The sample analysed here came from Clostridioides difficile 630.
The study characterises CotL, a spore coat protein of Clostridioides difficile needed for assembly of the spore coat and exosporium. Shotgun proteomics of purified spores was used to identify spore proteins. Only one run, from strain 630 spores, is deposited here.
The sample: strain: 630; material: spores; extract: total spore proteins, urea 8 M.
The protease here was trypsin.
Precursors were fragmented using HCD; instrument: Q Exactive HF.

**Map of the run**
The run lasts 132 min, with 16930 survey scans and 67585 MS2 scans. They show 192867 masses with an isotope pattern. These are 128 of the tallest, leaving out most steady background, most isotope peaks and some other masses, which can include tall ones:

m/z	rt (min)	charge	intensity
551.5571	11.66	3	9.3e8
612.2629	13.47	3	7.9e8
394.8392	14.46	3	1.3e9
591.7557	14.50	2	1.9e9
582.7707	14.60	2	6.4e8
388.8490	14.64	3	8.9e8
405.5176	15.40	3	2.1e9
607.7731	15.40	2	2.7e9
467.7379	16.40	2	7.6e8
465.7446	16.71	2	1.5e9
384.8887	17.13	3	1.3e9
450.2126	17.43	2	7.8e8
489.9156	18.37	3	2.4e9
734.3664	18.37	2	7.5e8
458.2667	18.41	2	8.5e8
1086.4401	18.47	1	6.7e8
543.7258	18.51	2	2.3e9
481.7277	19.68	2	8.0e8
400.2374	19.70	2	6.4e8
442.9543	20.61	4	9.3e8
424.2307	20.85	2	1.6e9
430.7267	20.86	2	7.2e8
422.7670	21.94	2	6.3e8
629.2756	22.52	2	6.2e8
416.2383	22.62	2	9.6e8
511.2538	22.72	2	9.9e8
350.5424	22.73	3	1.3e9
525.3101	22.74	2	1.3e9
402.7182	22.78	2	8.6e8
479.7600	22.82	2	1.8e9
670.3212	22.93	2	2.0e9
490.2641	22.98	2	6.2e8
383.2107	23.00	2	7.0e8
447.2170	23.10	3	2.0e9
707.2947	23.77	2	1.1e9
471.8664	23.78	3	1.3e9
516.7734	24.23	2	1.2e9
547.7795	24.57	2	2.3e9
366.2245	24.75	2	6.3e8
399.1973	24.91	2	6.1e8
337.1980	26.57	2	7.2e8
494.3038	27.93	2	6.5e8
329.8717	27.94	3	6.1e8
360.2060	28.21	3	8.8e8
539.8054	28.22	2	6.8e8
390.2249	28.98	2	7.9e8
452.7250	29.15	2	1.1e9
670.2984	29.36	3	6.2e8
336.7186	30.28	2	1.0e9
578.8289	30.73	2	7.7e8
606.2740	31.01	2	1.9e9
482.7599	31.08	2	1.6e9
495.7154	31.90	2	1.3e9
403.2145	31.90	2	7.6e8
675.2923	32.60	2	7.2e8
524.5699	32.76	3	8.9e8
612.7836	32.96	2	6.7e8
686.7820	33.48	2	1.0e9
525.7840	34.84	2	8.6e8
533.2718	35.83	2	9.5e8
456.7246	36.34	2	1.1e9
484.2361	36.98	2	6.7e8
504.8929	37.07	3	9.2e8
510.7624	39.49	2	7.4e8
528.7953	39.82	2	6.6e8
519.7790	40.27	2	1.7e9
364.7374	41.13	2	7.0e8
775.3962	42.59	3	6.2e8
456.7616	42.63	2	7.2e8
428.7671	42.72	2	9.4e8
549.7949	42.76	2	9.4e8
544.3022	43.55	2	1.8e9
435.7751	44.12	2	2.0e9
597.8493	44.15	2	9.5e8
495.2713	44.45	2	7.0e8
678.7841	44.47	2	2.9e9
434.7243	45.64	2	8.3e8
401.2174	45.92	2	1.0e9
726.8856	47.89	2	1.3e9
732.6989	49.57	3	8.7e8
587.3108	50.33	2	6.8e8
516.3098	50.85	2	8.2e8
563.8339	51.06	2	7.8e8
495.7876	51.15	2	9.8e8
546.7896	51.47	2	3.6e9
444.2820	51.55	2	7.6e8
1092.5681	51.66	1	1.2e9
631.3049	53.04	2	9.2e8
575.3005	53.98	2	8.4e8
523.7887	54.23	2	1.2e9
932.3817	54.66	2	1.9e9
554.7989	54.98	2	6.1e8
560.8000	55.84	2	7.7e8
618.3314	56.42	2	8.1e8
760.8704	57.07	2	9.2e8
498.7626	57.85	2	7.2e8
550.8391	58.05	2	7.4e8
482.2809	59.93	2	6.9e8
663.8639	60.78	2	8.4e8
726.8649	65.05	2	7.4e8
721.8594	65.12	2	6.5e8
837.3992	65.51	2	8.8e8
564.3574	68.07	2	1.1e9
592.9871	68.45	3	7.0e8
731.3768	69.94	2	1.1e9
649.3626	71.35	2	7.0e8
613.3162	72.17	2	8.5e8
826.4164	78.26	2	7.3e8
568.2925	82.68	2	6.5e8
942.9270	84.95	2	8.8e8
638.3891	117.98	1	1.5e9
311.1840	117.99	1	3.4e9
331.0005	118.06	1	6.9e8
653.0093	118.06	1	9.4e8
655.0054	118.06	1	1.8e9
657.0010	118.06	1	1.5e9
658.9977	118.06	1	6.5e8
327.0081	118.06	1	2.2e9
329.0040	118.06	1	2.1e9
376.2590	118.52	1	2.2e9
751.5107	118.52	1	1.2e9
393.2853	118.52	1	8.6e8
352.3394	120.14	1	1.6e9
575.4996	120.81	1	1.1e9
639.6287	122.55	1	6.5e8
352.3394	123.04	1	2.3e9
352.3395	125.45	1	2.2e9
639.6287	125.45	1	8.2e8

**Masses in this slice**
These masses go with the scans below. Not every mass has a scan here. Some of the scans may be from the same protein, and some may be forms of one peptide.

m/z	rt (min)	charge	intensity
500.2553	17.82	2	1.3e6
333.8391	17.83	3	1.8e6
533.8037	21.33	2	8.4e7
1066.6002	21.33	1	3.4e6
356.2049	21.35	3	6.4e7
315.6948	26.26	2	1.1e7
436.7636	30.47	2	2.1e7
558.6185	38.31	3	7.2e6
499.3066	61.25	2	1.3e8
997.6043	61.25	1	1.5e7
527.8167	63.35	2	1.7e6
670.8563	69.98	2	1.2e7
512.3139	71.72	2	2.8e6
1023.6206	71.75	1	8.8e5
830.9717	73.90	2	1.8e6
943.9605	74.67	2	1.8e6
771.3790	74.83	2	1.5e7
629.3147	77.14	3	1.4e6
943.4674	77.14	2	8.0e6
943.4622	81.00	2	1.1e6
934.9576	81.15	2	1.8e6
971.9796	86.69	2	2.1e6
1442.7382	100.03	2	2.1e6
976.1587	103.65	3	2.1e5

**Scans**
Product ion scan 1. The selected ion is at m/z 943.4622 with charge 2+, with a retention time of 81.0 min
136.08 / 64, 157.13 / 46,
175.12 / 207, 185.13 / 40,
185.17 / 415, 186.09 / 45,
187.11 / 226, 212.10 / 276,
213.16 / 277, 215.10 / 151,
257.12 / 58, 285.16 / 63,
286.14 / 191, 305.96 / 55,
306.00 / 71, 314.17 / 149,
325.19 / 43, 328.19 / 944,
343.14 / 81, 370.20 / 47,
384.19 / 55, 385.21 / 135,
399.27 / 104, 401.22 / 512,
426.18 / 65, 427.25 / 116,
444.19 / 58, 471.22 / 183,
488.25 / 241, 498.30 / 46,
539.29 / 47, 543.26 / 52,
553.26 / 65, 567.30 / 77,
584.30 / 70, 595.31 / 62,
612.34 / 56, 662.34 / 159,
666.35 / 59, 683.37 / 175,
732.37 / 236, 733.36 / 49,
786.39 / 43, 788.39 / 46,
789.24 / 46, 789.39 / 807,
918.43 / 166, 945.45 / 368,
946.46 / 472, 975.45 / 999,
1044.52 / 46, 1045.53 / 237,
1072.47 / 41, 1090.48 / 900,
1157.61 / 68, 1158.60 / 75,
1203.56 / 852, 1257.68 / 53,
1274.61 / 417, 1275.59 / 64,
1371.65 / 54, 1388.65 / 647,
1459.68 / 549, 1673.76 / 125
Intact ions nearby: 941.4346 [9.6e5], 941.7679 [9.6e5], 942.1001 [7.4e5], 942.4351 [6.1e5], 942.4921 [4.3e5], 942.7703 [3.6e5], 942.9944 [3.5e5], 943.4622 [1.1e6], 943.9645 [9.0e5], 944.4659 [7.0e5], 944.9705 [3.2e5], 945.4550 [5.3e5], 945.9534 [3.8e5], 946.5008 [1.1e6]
Candidate sequences:
1) IVDVANALDGEGPFSPER | probable
Labelled peaks:
157.13 → internal-AL-CO
175.12 → y1
185.13 → internal-AL
185.17 → a2
186.09 → internal-AN
187.11 → internal-VD-CO
213.16 → b2
215.10 → internal-VD
257.12 → internal-ANA
285.16 → internal-VAN
286.14 → internal-DVA
314.17 → internal-VDV
328.19 → b3
384.19 → y3-NH3
385.21 → internal-VDVA
401.22 → y3
427.25 → b4
471.22 → y4-NH3
488.25 → y4
498.30 → b5
595.31 → b6-NH3
612.34 → b6
666.35 → b7-NH3
683.37 → b7
732.37 → y6
789.39 → y7
918.43 → y8
975.45 → y9
1072.47 → y10-H2O
1090.48 → y10
1203.56 → y11
1274.61 → y12
1388.65 → y13
1459.68 → y14
1673.76 → y16

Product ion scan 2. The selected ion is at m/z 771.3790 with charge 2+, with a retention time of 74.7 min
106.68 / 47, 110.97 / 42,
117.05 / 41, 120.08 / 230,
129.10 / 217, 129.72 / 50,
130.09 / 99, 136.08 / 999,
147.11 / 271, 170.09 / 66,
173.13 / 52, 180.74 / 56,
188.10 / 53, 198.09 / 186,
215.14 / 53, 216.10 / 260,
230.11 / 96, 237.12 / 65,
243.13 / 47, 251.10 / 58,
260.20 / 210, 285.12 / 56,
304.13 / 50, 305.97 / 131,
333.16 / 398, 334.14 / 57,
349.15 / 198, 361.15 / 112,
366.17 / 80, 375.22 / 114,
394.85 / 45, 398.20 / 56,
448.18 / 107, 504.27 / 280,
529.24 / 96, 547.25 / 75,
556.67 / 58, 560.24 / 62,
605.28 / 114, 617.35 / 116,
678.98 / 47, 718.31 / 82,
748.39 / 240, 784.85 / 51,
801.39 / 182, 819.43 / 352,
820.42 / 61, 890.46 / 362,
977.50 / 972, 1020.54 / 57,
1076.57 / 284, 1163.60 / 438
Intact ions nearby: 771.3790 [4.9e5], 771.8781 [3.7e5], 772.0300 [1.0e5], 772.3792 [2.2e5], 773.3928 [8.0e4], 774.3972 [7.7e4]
Candidate sequences:
1) GGTYSVSAAMIEDLK | secure
Labelled peaks:
129.10 → y1-H2O
130.09 → y1-NH3
136.08 → imm. Y
147.11 → y1
188.10 → a3
198.09 → b3-H2O
215.14 → internal-IE-CO
216.10 → b3
230.11 → internal-SAA
243.13 → internal-IE
251.10 → internal-YS
260.20 → y2
361.15 → b4-H2O
375.22 → y3
448.18 → b5-H2O
504.27 → y4
547.25 → b6-H2O
617.35 → y5
748.39 → y6
819.43 → y7
977.50 → y9
1076.57 → y10
1163.60 → y11

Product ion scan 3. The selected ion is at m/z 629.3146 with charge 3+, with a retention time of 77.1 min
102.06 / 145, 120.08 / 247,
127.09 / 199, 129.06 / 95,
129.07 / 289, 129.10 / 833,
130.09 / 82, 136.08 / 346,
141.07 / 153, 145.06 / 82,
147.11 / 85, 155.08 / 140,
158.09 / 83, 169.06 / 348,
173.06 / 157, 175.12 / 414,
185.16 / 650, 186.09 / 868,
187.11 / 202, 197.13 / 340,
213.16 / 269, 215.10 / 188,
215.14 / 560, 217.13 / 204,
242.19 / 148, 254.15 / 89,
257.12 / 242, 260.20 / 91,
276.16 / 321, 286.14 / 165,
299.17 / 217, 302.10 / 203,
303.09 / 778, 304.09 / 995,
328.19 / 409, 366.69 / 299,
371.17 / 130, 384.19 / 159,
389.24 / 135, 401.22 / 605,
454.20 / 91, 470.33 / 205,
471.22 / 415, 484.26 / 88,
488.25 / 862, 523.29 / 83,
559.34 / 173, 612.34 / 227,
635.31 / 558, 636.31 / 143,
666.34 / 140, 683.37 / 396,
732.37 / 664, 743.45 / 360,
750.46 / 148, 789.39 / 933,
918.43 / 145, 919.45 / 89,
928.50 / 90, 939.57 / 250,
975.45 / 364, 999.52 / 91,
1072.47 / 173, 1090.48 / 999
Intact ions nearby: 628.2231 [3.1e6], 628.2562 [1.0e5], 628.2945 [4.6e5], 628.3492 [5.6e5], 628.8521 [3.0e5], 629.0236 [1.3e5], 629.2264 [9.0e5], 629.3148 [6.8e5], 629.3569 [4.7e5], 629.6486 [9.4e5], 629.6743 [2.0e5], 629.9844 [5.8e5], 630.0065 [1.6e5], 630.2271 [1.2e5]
Same neutral mass as scan 1, at another charge, but 4 min earlier. The peaks in common include scan 1's y1, y3, y4, y6, y7, y8, y9 and y10.
Candidate sequences:
1) IVDVANALDGEGPFSPER | secure
Labelled peaks:
102.06 → imm. E
120.08 → imm. F
127.09 → internal-GP-CO
145.06 → internal-DG-CO
155.08 → internal-GP
158.09 → y1-NH3
173.06 → internal-DG
175.12 → y1
185.16 → a2
186.09 → internal-AN
187.11 → internal-VD-CO
213.16 → b2
215.10 → internal-VD
257.12 → internal-ANA
286.14 → internal-DVA
299.17 → internal-NAL
302.10 → internal-DGE
328.19 → b3
366.69 → y6++
384.19 → y3-NH3
401.22 → y3
471.22 → y4-NH3
488.25 → y4
612.34 → b6
635.31 → y5
683.37 → b7
732.37 → y6
789.39 → y7
918.43 → y8
975.45 → y9
1072.47 → y10-H2O
1090.48 → y10

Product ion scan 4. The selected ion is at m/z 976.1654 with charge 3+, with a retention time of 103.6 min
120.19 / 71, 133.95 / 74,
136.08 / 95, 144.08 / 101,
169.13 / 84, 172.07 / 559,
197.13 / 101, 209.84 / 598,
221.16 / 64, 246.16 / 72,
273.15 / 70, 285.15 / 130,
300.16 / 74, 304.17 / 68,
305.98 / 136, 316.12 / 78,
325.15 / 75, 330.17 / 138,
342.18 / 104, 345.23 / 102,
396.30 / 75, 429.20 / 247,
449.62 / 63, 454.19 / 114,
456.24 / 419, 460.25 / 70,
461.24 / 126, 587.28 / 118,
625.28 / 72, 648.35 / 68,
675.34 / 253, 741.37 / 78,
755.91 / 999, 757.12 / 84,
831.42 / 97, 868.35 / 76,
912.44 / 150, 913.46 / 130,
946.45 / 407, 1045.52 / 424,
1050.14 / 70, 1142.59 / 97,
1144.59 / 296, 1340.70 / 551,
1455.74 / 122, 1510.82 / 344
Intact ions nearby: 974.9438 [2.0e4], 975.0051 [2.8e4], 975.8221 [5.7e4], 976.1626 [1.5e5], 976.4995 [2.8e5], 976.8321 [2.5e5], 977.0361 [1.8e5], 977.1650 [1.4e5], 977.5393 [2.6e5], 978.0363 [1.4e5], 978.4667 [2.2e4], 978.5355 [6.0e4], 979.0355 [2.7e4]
Candidate sequences:
1) (+43.01)-QIGEEVNVPSYIVDPVVVDELEDVAR | probable
Labelled peaks:
136.08 → imm. Y
144.08 → a1
169.13 → internal-VP-CO
172.07 → b1
197.13 → internal-VP
246.16 → y2
285.15 → b2
300.16 → internal-IGE
325.15 → b3-NH3
342.18 → b3
345.23 → y3
429.20 → internal-IGEE
454.19 → b4-NH3
460.25 → y4
461.24 → internal-PSYI
675.34 → internal-PSYIVD
831.42 → y7
912.44 → b8
946.45 → y8
1045.52 → y9
1144.59 → y10
1340.70 → y12
1455.74 → y13

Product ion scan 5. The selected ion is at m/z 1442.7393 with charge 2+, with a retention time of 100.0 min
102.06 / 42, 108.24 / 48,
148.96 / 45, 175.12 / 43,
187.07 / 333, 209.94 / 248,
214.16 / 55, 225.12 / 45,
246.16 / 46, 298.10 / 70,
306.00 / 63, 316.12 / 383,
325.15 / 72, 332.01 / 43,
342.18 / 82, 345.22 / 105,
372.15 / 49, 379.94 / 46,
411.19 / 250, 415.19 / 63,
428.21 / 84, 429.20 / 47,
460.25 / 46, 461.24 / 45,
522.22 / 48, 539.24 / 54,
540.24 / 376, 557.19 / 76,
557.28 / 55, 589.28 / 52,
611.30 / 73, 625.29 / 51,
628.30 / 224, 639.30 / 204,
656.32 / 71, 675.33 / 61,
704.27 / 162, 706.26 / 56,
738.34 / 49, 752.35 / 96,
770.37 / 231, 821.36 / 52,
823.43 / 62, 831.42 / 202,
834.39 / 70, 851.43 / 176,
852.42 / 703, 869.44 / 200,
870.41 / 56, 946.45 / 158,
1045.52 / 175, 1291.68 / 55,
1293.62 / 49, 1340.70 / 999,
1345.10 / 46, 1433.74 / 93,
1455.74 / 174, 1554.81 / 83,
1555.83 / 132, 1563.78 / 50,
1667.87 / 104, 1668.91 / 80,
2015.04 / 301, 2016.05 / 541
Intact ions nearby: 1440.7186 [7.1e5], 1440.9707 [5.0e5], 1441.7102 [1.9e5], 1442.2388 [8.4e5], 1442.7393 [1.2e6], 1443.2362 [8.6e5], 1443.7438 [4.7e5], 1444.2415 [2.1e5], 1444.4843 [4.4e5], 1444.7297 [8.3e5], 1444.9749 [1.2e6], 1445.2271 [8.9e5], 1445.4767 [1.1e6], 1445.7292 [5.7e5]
Candidate sequences:
1) QIGEEVNVPSYIVDPVVVDELEDVAR isolated at M+1 | secure
Labelled peaks:
102.06 → imm. E
175.12 → y1
187.07 → internal-GE
214.16 → a2
225.12 → b2-NH3
246.16 → y2
298.10 → internal-GEE-H2O
316.12 → internal-GEE
345.22 → y3
411.19 → b4-NH3
415.19 → internal-GEEV
428.21 → b4
460.25 → y4
461.24 → internal-PSYI
539.24 → b5-H2O
540.24 → b5-NH3
589.28 → y5
639.30 → b6-NH3
656.32 → b6
675.33 → internal-PSYIVD
752.35 → b7-H2O
770.37 → b7
831.42 → y7
851.43 → b8-H2O
852.42 → b8-NH3
869.44 → b8
946.45 → y8
1045.52 → y9
1340.70 → y12
1433.74 → precursor-NH3++
1455.74 → y13
1554.81 → y14
1667.87 → y15
2015.04 → y18
2016.05 → y18 iso1

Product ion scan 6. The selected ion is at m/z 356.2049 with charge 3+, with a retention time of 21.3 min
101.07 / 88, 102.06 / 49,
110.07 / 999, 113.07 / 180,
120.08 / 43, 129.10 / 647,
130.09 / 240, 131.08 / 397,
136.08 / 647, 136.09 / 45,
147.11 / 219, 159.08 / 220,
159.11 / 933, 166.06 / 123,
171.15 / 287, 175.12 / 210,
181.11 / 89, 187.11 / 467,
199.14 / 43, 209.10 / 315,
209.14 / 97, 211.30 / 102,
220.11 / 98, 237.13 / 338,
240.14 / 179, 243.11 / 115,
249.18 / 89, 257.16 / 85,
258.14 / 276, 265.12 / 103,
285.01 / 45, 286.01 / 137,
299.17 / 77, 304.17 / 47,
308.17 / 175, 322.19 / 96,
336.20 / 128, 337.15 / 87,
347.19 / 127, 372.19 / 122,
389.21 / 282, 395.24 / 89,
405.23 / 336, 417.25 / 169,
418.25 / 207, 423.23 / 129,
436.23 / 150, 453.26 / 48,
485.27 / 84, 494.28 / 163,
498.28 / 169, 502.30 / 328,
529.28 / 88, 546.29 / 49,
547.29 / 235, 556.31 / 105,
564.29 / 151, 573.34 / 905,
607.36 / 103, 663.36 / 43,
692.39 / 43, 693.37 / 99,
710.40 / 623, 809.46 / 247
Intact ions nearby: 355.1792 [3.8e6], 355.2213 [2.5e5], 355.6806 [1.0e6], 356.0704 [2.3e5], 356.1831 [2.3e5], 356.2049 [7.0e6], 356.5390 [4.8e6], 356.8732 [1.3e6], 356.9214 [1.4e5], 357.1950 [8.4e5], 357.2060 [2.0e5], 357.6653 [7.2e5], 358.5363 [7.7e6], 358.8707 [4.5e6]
Candidate sequences:
1) ASVVHALNQK | secure
Labelled peaks:
101.07 → imm. Q
110.07 → imm. H
129.10 → y1-H2O
130.09 → y1-NH3
131.08 → a2
147.11 → y1
159.08 → b2
159.11 → internal-SV-CO
171.15 → internal-VV-CO
181.11 → internal-HA-CO
187.11 → internal-SV
199.14 → internal-VV
209.10 → internal-HA
209.14 → internal-VH-CO
237.13 → internal-VH
240.14 → b3-H2O
243.11 → internal-NQ
257.16 → y2-H2O
258.14 → b3
299.17 → internal-ALN
308.17 → internal-VHA
322.19 → internal-HAL
336.20 → internal-VVH
347.19 → y6-NH3++
372.19 → y3-NH3
389.21 → y3
405.23 → y7++
423.23 → internal-SVVH
436.23 → internal-HALN
485.27 → y4-NH3
494.28 → b5
498.28 → y9++
502.30 → y4
556.31 → y5-NH3
573.34 → y5
693.37 → y6-NH3
710.40 → y6
809.46 → y7

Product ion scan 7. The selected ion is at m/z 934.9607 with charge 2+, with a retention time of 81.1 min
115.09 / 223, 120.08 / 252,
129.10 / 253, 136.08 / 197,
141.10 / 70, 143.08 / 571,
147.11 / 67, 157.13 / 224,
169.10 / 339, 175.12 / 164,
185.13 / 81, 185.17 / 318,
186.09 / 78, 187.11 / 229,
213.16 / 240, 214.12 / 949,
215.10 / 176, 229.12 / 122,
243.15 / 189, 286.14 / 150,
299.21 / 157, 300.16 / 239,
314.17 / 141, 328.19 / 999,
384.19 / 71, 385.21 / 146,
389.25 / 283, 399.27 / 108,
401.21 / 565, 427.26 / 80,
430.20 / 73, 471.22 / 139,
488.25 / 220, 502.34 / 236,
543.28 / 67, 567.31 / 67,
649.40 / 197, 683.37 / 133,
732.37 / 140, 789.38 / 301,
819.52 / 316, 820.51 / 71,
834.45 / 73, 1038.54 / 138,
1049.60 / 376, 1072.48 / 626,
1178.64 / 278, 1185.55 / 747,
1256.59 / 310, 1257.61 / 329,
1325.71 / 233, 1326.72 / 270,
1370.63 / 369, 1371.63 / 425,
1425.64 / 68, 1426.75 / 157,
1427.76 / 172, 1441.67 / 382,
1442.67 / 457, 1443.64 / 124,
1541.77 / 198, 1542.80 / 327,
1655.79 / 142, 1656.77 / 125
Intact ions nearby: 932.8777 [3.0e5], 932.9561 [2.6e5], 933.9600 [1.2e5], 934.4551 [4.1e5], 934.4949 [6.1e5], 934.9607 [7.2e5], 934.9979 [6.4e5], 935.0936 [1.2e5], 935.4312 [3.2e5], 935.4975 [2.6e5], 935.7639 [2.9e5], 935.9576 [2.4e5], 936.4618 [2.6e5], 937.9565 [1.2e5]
Candidate sequences: unknown

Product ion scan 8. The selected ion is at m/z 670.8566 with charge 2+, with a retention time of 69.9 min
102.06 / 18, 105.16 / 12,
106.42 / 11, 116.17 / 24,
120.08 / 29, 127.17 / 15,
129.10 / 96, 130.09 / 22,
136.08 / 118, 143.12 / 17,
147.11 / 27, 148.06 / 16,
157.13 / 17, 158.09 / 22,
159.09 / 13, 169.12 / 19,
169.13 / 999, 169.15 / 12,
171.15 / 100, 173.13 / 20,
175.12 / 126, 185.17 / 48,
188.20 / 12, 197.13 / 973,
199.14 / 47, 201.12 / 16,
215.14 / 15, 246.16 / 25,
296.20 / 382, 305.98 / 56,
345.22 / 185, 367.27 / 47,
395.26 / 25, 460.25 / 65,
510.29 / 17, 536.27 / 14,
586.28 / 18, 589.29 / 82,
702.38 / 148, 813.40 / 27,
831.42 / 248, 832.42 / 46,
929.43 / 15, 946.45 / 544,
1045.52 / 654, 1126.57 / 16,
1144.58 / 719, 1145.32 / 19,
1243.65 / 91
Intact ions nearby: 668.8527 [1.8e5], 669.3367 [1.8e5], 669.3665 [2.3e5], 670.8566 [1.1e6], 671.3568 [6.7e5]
Compared with scan 4, this peptide measures about 1585.78 Da lighter. Shared peaks include that scan's y2, y3, y4, y7, y8, y9 and y10.
Candidate sequences:
1) PVVVDELEDVAR | secure
Labelled peaks:
102.06 → imm. E
158.09 → y1-NH3
169.13 → a2
171.15 → internal-VV-CO
175.12 → y1
197.13 → b2
199.14 → internal-VV
246.16 → y2
296.20 → b3
345.22 → y3
367.27 → a4
395.26 → b4
460.25 → y4
510.29 → b5
589.29 → y5
702.38 → y6
831.42 → y7
929.43 → y8-NH3
946.45 → y8
1045.52 → y9
1126.57 → y10-H2O
1144.58 → y10
1243.65 → y11

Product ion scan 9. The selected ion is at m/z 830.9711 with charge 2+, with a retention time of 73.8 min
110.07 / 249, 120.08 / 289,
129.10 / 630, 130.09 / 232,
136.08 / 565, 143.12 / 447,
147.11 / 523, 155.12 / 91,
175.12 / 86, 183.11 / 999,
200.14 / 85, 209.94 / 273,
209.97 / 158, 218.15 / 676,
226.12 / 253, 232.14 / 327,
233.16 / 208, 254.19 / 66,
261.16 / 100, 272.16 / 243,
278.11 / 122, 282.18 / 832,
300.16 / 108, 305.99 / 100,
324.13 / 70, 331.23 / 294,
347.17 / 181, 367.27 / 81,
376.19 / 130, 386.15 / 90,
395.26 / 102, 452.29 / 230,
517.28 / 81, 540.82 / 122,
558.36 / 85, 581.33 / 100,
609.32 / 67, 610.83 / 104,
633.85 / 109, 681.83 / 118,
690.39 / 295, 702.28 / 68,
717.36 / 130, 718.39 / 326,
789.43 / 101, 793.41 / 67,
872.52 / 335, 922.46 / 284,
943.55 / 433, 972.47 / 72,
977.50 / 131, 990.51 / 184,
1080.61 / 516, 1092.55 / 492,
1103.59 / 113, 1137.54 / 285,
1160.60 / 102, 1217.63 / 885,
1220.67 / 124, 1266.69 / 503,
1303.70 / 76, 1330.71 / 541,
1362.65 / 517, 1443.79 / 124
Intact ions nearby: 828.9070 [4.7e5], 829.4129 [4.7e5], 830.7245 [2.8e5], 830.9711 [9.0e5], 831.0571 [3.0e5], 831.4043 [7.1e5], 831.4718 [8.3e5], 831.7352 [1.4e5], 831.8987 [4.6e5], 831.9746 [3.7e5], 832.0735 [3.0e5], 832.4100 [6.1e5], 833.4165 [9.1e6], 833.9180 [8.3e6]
Candidate sequences:
1) (+26.02)-VGVLGEHASNLGGIIAK | favoured
Labelled peaks:
110.07 → imm. H
129.10 → y1-H2O
130.09 → y1-NH3
147.11 → y1
155.12 → a2
183.11 → b2
200.14 → y2-H2O
218.15 → y2
254.19 → a3
282.18 → b3
300.16 → internal-LGE
324.13 → internal-GEH
331.23 → y3
367.27 → a4
395.26 → b4
452.29 → b5
540.82 → y11++
558.36 → y6
581.33 → b6
609.32 → b13++
633.85 → y13++
690.39 → y14++
718.39 → b7
789.43 → b8
872.52 → y9
943.55 → y10
972.47 → b10-H2O
990.51 → b10
1080.61 → y11
1103.59 → b11
1160.60 → b12
1217.63 → b13
1266.69 → y13
1330.71 → b14
1443.79 → b15

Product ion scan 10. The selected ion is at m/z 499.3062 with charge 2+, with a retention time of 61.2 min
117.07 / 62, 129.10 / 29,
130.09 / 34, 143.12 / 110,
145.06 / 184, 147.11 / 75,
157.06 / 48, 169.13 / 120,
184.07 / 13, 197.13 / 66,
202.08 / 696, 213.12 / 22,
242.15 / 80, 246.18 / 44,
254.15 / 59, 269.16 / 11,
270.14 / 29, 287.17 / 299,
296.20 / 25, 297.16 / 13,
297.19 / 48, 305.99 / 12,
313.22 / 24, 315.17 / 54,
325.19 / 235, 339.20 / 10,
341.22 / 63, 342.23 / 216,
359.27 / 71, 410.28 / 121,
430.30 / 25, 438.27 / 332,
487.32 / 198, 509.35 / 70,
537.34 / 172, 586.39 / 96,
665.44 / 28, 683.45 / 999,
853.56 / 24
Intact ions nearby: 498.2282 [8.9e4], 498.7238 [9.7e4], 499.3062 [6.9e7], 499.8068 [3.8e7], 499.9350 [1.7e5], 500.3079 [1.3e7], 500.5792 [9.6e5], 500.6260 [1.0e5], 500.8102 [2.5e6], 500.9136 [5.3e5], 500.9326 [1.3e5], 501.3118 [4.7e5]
Candidate sequences:
1) SGGLPVGALVK | secure
Labelled peaks:
117.07 → a2
129.10 → y1-H2O
130.09 → y1-NH3
145.06 → b2
147.11 → y1
169.13 → internal-PV-CO
184.07 → b3-H2O
197.13 → internal-PV
202.08 → b3
242.15 → internal-GAL
246.18 → y2
254.15 → internal-PVG
287.17 → a4
297.16 → b4-H2O
315.17 → b4
325.19 → internal-GGLP
341.22 → internal-VGAL
342.23 → y7++
359.27 → y3
430.30 → y4
438.27 → internal-PVGAL
487.32 → y5
537.34 → internal-PVGALV
586.39 → y6
683.45 → y7
853.56 → y9

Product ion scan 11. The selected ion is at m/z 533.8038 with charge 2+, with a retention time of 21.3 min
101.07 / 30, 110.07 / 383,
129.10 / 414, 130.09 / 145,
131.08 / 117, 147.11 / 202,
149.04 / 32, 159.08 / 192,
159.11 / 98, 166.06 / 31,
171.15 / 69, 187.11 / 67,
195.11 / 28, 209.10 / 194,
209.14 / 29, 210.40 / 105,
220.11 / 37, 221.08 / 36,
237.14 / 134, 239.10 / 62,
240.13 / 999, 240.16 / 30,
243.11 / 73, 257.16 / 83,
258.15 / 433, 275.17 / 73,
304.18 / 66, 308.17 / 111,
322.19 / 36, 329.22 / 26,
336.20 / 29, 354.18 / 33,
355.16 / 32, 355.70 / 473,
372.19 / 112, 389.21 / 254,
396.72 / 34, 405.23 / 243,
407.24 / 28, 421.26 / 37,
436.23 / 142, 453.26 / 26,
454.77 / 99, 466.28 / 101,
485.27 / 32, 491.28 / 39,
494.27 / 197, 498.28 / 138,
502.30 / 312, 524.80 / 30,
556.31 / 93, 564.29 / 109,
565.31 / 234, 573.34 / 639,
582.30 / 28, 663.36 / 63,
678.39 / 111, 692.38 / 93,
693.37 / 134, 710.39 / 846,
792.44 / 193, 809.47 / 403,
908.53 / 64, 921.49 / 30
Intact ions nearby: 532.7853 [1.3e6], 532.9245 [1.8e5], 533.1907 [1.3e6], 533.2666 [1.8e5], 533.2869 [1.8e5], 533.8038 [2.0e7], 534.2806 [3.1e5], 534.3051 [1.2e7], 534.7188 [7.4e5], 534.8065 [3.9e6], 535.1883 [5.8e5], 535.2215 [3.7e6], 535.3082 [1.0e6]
The same neutral mass as scan 6, at another charge and at about the same time. The peaks in common include scan 6's y1, y3, y4, y5, y6, y7, y7++ and y9++.
Candidate sequences:
1) ASVVHALNQK | secure
Labelled peaks:
101.07 → imm. Q
110.07 → imm. H
129.10 → y1-H2O
130.09 → y1-NH3
131.08 → a2
147.11 → y1
159.08 → b2
159.11 → internal-SV-CO
187.11 → internal-SV
209.10 → internal-HA
209.14 → internal-VH-CO
237.14 → internal-VH
240.13 → b3-H2O
243.11 → internal-NQ
257.16 → y2-H2O
258.15 → b3
275.17 → y2
308.17 → internal-VHA
322.19 → internal-HAL
336.20 → internal-VVH
355.70 → y6++
372.19 → y3-NH3
389.21 → y3
396.72 → b8++
405.23 → y7++
407.24 → internal-VVHA
421.26 → internal-VHAL
436.23 → internal-HALN
454.77 → y8++
466.28 → a5
485.27 → y4-NH3
494.27 → b5
498.28 → y9++
502.30 → y4
524.80 → precursor-H2O++
556.31 → y5-NH3
565.31 → b6
573.34 → y5
678.39 → b7
693.37 → y6-NH3
710.39 → y6
792.44 → b8
809.47 → y7
908.53 → y8

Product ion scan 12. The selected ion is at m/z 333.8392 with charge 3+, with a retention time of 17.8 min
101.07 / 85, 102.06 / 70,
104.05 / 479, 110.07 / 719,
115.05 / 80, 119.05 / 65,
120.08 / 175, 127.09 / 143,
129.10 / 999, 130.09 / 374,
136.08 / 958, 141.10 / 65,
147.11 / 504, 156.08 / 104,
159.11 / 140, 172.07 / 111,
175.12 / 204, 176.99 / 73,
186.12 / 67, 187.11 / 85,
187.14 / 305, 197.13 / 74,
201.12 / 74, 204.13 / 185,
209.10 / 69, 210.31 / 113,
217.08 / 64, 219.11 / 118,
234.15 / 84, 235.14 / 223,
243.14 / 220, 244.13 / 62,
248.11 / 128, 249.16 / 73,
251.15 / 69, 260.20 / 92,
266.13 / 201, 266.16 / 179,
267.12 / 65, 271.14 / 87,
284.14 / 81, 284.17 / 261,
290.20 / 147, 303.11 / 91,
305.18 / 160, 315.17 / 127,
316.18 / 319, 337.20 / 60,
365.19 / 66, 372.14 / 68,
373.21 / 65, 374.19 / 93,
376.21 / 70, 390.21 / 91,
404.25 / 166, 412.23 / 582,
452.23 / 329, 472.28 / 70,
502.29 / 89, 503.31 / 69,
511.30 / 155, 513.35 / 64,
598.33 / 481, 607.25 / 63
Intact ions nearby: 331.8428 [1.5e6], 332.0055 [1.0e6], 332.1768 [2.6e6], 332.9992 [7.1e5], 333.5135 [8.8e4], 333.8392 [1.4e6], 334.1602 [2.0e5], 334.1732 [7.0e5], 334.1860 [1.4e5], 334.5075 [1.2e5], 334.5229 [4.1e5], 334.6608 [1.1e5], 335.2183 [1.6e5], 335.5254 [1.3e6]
Candidate sequences:
1) MGGGVSVGAHK | secure
Labelled peaks:
104.05 → imm. M
110.07 → imm. H
129.10 → y1-H2O
130.09 → y1-NH3
147.11 → y1
172.07 → internal-GGG
244.13 → internal-GVS
266.13 → internal-GAH
266.16 → y2-H2O
271.14 → internal-GGGV
284.17 → y2
303.11 → b4
315.17 → internal-SVGA
365.19 → internal-VGAH
412.23 → y4
511.30 → y5
598.33 → y6

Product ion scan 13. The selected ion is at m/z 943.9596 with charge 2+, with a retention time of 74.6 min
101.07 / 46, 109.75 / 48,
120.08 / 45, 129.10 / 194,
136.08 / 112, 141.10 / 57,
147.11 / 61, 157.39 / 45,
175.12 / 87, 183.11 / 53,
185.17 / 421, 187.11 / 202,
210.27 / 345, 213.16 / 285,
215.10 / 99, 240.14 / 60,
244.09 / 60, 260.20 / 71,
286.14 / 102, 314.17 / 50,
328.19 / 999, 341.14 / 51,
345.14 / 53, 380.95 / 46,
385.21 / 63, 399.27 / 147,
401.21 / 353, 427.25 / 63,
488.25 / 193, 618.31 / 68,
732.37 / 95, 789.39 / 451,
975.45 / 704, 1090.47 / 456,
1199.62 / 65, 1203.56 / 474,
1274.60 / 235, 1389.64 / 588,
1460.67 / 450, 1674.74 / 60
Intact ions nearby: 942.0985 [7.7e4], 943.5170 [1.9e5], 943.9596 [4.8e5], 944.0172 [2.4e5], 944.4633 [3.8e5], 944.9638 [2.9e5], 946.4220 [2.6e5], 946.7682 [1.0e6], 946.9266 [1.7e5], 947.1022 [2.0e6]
Relative to scan 3, the neutral mass is about 0.98 Da heavier. Shared peaks include scan 3's b3, y1, y3, y4, y6, y7, y9 and y10.
Candidate sequences:
1) IVDVAN(+0.98)ALDGEGPFSPER | secure
Labelled peaks:
120.08 → imm. F
175.12 → y1
185.17 → a2
187.11 → internal-VD-CO
213.16 → b2
215.10 → internal-VD
244.09 → internal-GEG
286.14 → internal-DVA
314.17 → internal-VDV
328.19 → b3
385.21 → internal-VDVA
401.21 → y3
427.25 → b4
488.25 → y4
732.37 → y6
789.39 → y7
975.45 → y9
1090.47 → y10
1203.56 → y11
1274.60 → y12
1389.64 → y13
1460.67 → y14
1674.74 → y16

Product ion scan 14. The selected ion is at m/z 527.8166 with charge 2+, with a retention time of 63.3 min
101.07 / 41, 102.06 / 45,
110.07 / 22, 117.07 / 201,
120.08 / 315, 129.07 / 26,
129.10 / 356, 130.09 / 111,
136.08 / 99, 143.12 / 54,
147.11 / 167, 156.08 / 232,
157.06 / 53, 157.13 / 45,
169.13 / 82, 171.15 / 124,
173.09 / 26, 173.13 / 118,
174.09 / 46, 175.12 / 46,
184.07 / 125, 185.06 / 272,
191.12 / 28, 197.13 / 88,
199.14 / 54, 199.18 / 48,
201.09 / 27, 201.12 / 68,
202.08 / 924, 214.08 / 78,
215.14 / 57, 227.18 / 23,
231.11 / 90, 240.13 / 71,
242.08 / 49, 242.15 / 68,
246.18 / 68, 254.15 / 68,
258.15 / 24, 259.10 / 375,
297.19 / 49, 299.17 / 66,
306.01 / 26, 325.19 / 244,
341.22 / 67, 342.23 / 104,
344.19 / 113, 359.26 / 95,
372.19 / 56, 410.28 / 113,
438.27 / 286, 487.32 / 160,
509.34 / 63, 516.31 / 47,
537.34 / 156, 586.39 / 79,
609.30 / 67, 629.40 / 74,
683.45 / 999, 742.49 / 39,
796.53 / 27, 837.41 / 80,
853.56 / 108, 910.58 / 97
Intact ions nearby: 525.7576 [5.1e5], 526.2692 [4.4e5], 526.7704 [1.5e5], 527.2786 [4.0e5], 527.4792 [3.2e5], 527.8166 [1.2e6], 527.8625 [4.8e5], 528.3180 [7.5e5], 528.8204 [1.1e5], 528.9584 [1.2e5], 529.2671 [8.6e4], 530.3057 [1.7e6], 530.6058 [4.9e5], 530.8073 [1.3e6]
Relative to scan 10, this peptide measures about 57.02 Da heavier. The peaks in common include scan 10's y1, y2, y3, y5, y6, y7, y7++ and y9. Moved by the same mass: scan 10's b2 to 202.08, b3 to 259.10, b4 to 372.19.
Candidate sequences:
1) (+57.02)-SGGLPVGALVK | probable
Labelled peaks:
101.07 → internal-GA-CO
117.07 → a1
129.07 → internal-GA
129.10 → y1-H2O
130.09 → y1-NH3
147.11 → y1
169.13 → internal-PV-CO
174.09 → a2
184.07 → b2-H2O
197.13 → internal-PV
202.08 → b2
231.11 → a3
242.15 → internal-GAL
246.18 → y2
254.15 → internal-PVG
259.10 → b3
325.19 → internal-GGLP
341.22 → internal-VGAL
342.23 → y7++
344.19 → a4
359.26 → y3
372.19 → b4
438.27 → internal-PVGAL
487.32 → y5
537.34 → internal-PVGALV
586.39 → y6
683.45 → y7
796.53 → y8
853.56 → y9
910.58 → y10

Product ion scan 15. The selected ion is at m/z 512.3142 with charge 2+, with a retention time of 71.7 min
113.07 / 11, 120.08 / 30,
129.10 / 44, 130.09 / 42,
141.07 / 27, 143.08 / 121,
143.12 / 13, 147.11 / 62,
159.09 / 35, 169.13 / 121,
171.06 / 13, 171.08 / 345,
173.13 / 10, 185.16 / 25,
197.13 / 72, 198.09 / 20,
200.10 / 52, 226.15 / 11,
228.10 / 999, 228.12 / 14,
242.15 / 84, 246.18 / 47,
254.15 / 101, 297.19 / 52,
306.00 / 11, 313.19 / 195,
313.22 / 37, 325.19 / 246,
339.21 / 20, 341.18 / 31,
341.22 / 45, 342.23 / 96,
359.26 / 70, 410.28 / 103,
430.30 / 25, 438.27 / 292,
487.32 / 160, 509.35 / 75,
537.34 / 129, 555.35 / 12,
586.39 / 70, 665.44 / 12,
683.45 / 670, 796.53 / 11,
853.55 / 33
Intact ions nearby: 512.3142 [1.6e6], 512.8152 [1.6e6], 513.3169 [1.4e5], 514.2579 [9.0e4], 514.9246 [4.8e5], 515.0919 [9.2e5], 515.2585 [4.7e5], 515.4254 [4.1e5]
Compared with scan 10, this peptide measures about 26.02 Da heavier. Shared peaks include scan 10's y2, y3, y4, y5, y6, y7, y7++ and y9. Shifted by that mass: that scan's b2 to 171.08, b3 to 228.10, b4 to 341.18.
Candidate sequences:
1) (+26.02)-SGGLPVGALVK | probable
Labelled peaks:
129.10 → y1-H2O
130.09 → y1-NH3
143.08 → a2
147.11 → y1
169.13 → internal-PV-CO
171.08 → b2
197.13 → internal-PV
200.10 → a3
228.10 → b3
242.15 → internal-GAL
246.18 → y2
254.15 → internal-PVG
313.19 → a4
325.19 → internal-GGLP
341.18 → b4
341.22 → internal-VGAL
342.23 → y7++
359.26 → y3
430.30 → y4
438.27 → internal-PVGAL
487.32 → y5
537.34 → internal-PVGALV
586.39 → y6
683.45 → y7
796.53 → y8
853.55 → y9

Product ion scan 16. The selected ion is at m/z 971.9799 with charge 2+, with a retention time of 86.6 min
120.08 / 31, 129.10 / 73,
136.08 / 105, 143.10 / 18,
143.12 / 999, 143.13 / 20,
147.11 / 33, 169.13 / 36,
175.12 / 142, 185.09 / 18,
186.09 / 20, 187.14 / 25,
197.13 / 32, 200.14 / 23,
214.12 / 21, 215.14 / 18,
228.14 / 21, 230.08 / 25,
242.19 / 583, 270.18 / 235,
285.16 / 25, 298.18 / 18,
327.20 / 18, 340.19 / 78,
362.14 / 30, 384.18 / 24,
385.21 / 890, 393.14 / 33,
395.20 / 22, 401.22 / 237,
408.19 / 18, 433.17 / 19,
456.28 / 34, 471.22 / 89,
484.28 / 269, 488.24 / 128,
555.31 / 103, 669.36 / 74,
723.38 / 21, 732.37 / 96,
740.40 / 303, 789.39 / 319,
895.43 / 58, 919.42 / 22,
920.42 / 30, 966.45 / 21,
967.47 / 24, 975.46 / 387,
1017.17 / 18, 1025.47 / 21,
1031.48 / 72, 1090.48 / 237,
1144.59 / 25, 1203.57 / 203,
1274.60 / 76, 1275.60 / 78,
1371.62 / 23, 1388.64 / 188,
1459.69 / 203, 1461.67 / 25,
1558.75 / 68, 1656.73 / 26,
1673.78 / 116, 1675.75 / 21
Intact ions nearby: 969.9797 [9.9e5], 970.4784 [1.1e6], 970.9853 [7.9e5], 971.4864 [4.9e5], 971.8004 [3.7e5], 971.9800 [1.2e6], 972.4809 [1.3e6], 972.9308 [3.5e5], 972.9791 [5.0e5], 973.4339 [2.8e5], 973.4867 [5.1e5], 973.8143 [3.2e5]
Compared with scan 3, the neutral mass is about 57.02 Da heavier. The peaks in common include scan 3's y1, y3, y4, y6, y7, y9 and y10. Shifted by that mass: that scan's b2 to 270.18, b3 to 385.21, b6 to 669.36, b7 to 740.40.
Candidate sequences:
1) (+57.02)-IVDVANALDGEGPFSPER | favoured
Labelled peaks:
120.08 → imm. F
143.12 → a1
175.12 → y1
185.09 → internal-SP
186.09 → internal-AN
242.19 → a2
270.18 → b2
285.16 → internal-VAN
384.18 → y3-NH3
385.21 → b3
401.22 → y3
456.28 → a4
471.22 → y4-NH3
484.28 → b4
488.24 → y4
555.31 → b5
669.36 → b6
723.38 → b7-NH3
732.37 → y6
740.40 → b7
789.39 → y7
975.46 → y9
1090.48 → y10
1203.57 → y11
1274.60 → y12
1275.60 → y12 iso1
1371.62 → y13-NH3
1388.64 → y13
1459.69 → y14
1558.75 → y15
1656.73 → y16-NH3
1673.78 → y16

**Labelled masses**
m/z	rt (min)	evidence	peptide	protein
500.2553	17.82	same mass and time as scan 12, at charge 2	MGGGVSVGAHK	buk
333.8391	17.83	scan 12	MGGGVSVGAHK	buk
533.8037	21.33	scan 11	ASVVHALNQK	buk
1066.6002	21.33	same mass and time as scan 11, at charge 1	ASVVHALNQK	buk
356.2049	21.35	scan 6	ASVVHALNQK	buk
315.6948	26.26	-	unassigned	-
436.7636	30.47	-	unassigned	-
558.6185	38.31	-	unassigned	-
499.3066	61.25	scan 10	SGGLPVGALVK	buk
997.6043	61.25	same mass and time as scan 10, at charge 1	SGGLPVGALVK	buk
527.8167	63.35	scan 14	(+57.02)-SGGLPVGALVK	buk
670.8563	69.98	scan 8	PVVVDELEDVAR	buk
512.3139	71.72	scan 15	(+26.02)-SGGLPVGALVK	buk
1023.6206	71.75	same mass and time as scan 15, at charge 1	(+26.02)-SGGLPVGALVK	buk
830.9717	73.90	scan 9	(+26.02)-VGVLGEHASNLGGIIAK (uncertain)	buk, if the peptide is right
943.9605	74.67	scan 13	IVDVAN(+0.98)ALDGEGPFSPER	buk
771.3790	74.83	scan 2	GGTYSVSAAMIEDLK	buk
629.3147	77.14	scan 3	IVDVANALDGEGPFSPER	buk
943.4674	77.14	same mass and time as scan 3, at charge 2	IVDVANALDGEGPFSPER	buk
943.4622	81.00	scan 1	IVDVANALDGEGPFSPER	buk
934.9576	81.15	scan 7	unassigned	-
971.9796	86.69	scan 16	(+57.02)-IVDVANALDGEGPFSPER (uncertain)	buk, if the peptide is right
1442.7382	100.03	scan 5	QIGEEVNVPSYIVDPVVVDELEDVAR isolated at M+1	buk
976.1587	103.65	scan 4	(+43.01)-QIGEEVNVPSYIVDPVVVDELEDVAR	buk

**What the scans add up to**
- Scans 1, 2, 3, 4, 5, 6, 8, 10, 11, 12, 13, 14 and 15: 7 peptides of Probable butyrate kinase (buk, Q18CK3). These scans cover residues 86-100, 118-143, 153-162, 186-196 and 200-228 of its 359 residues. Scans 9 and 16 may belong here too.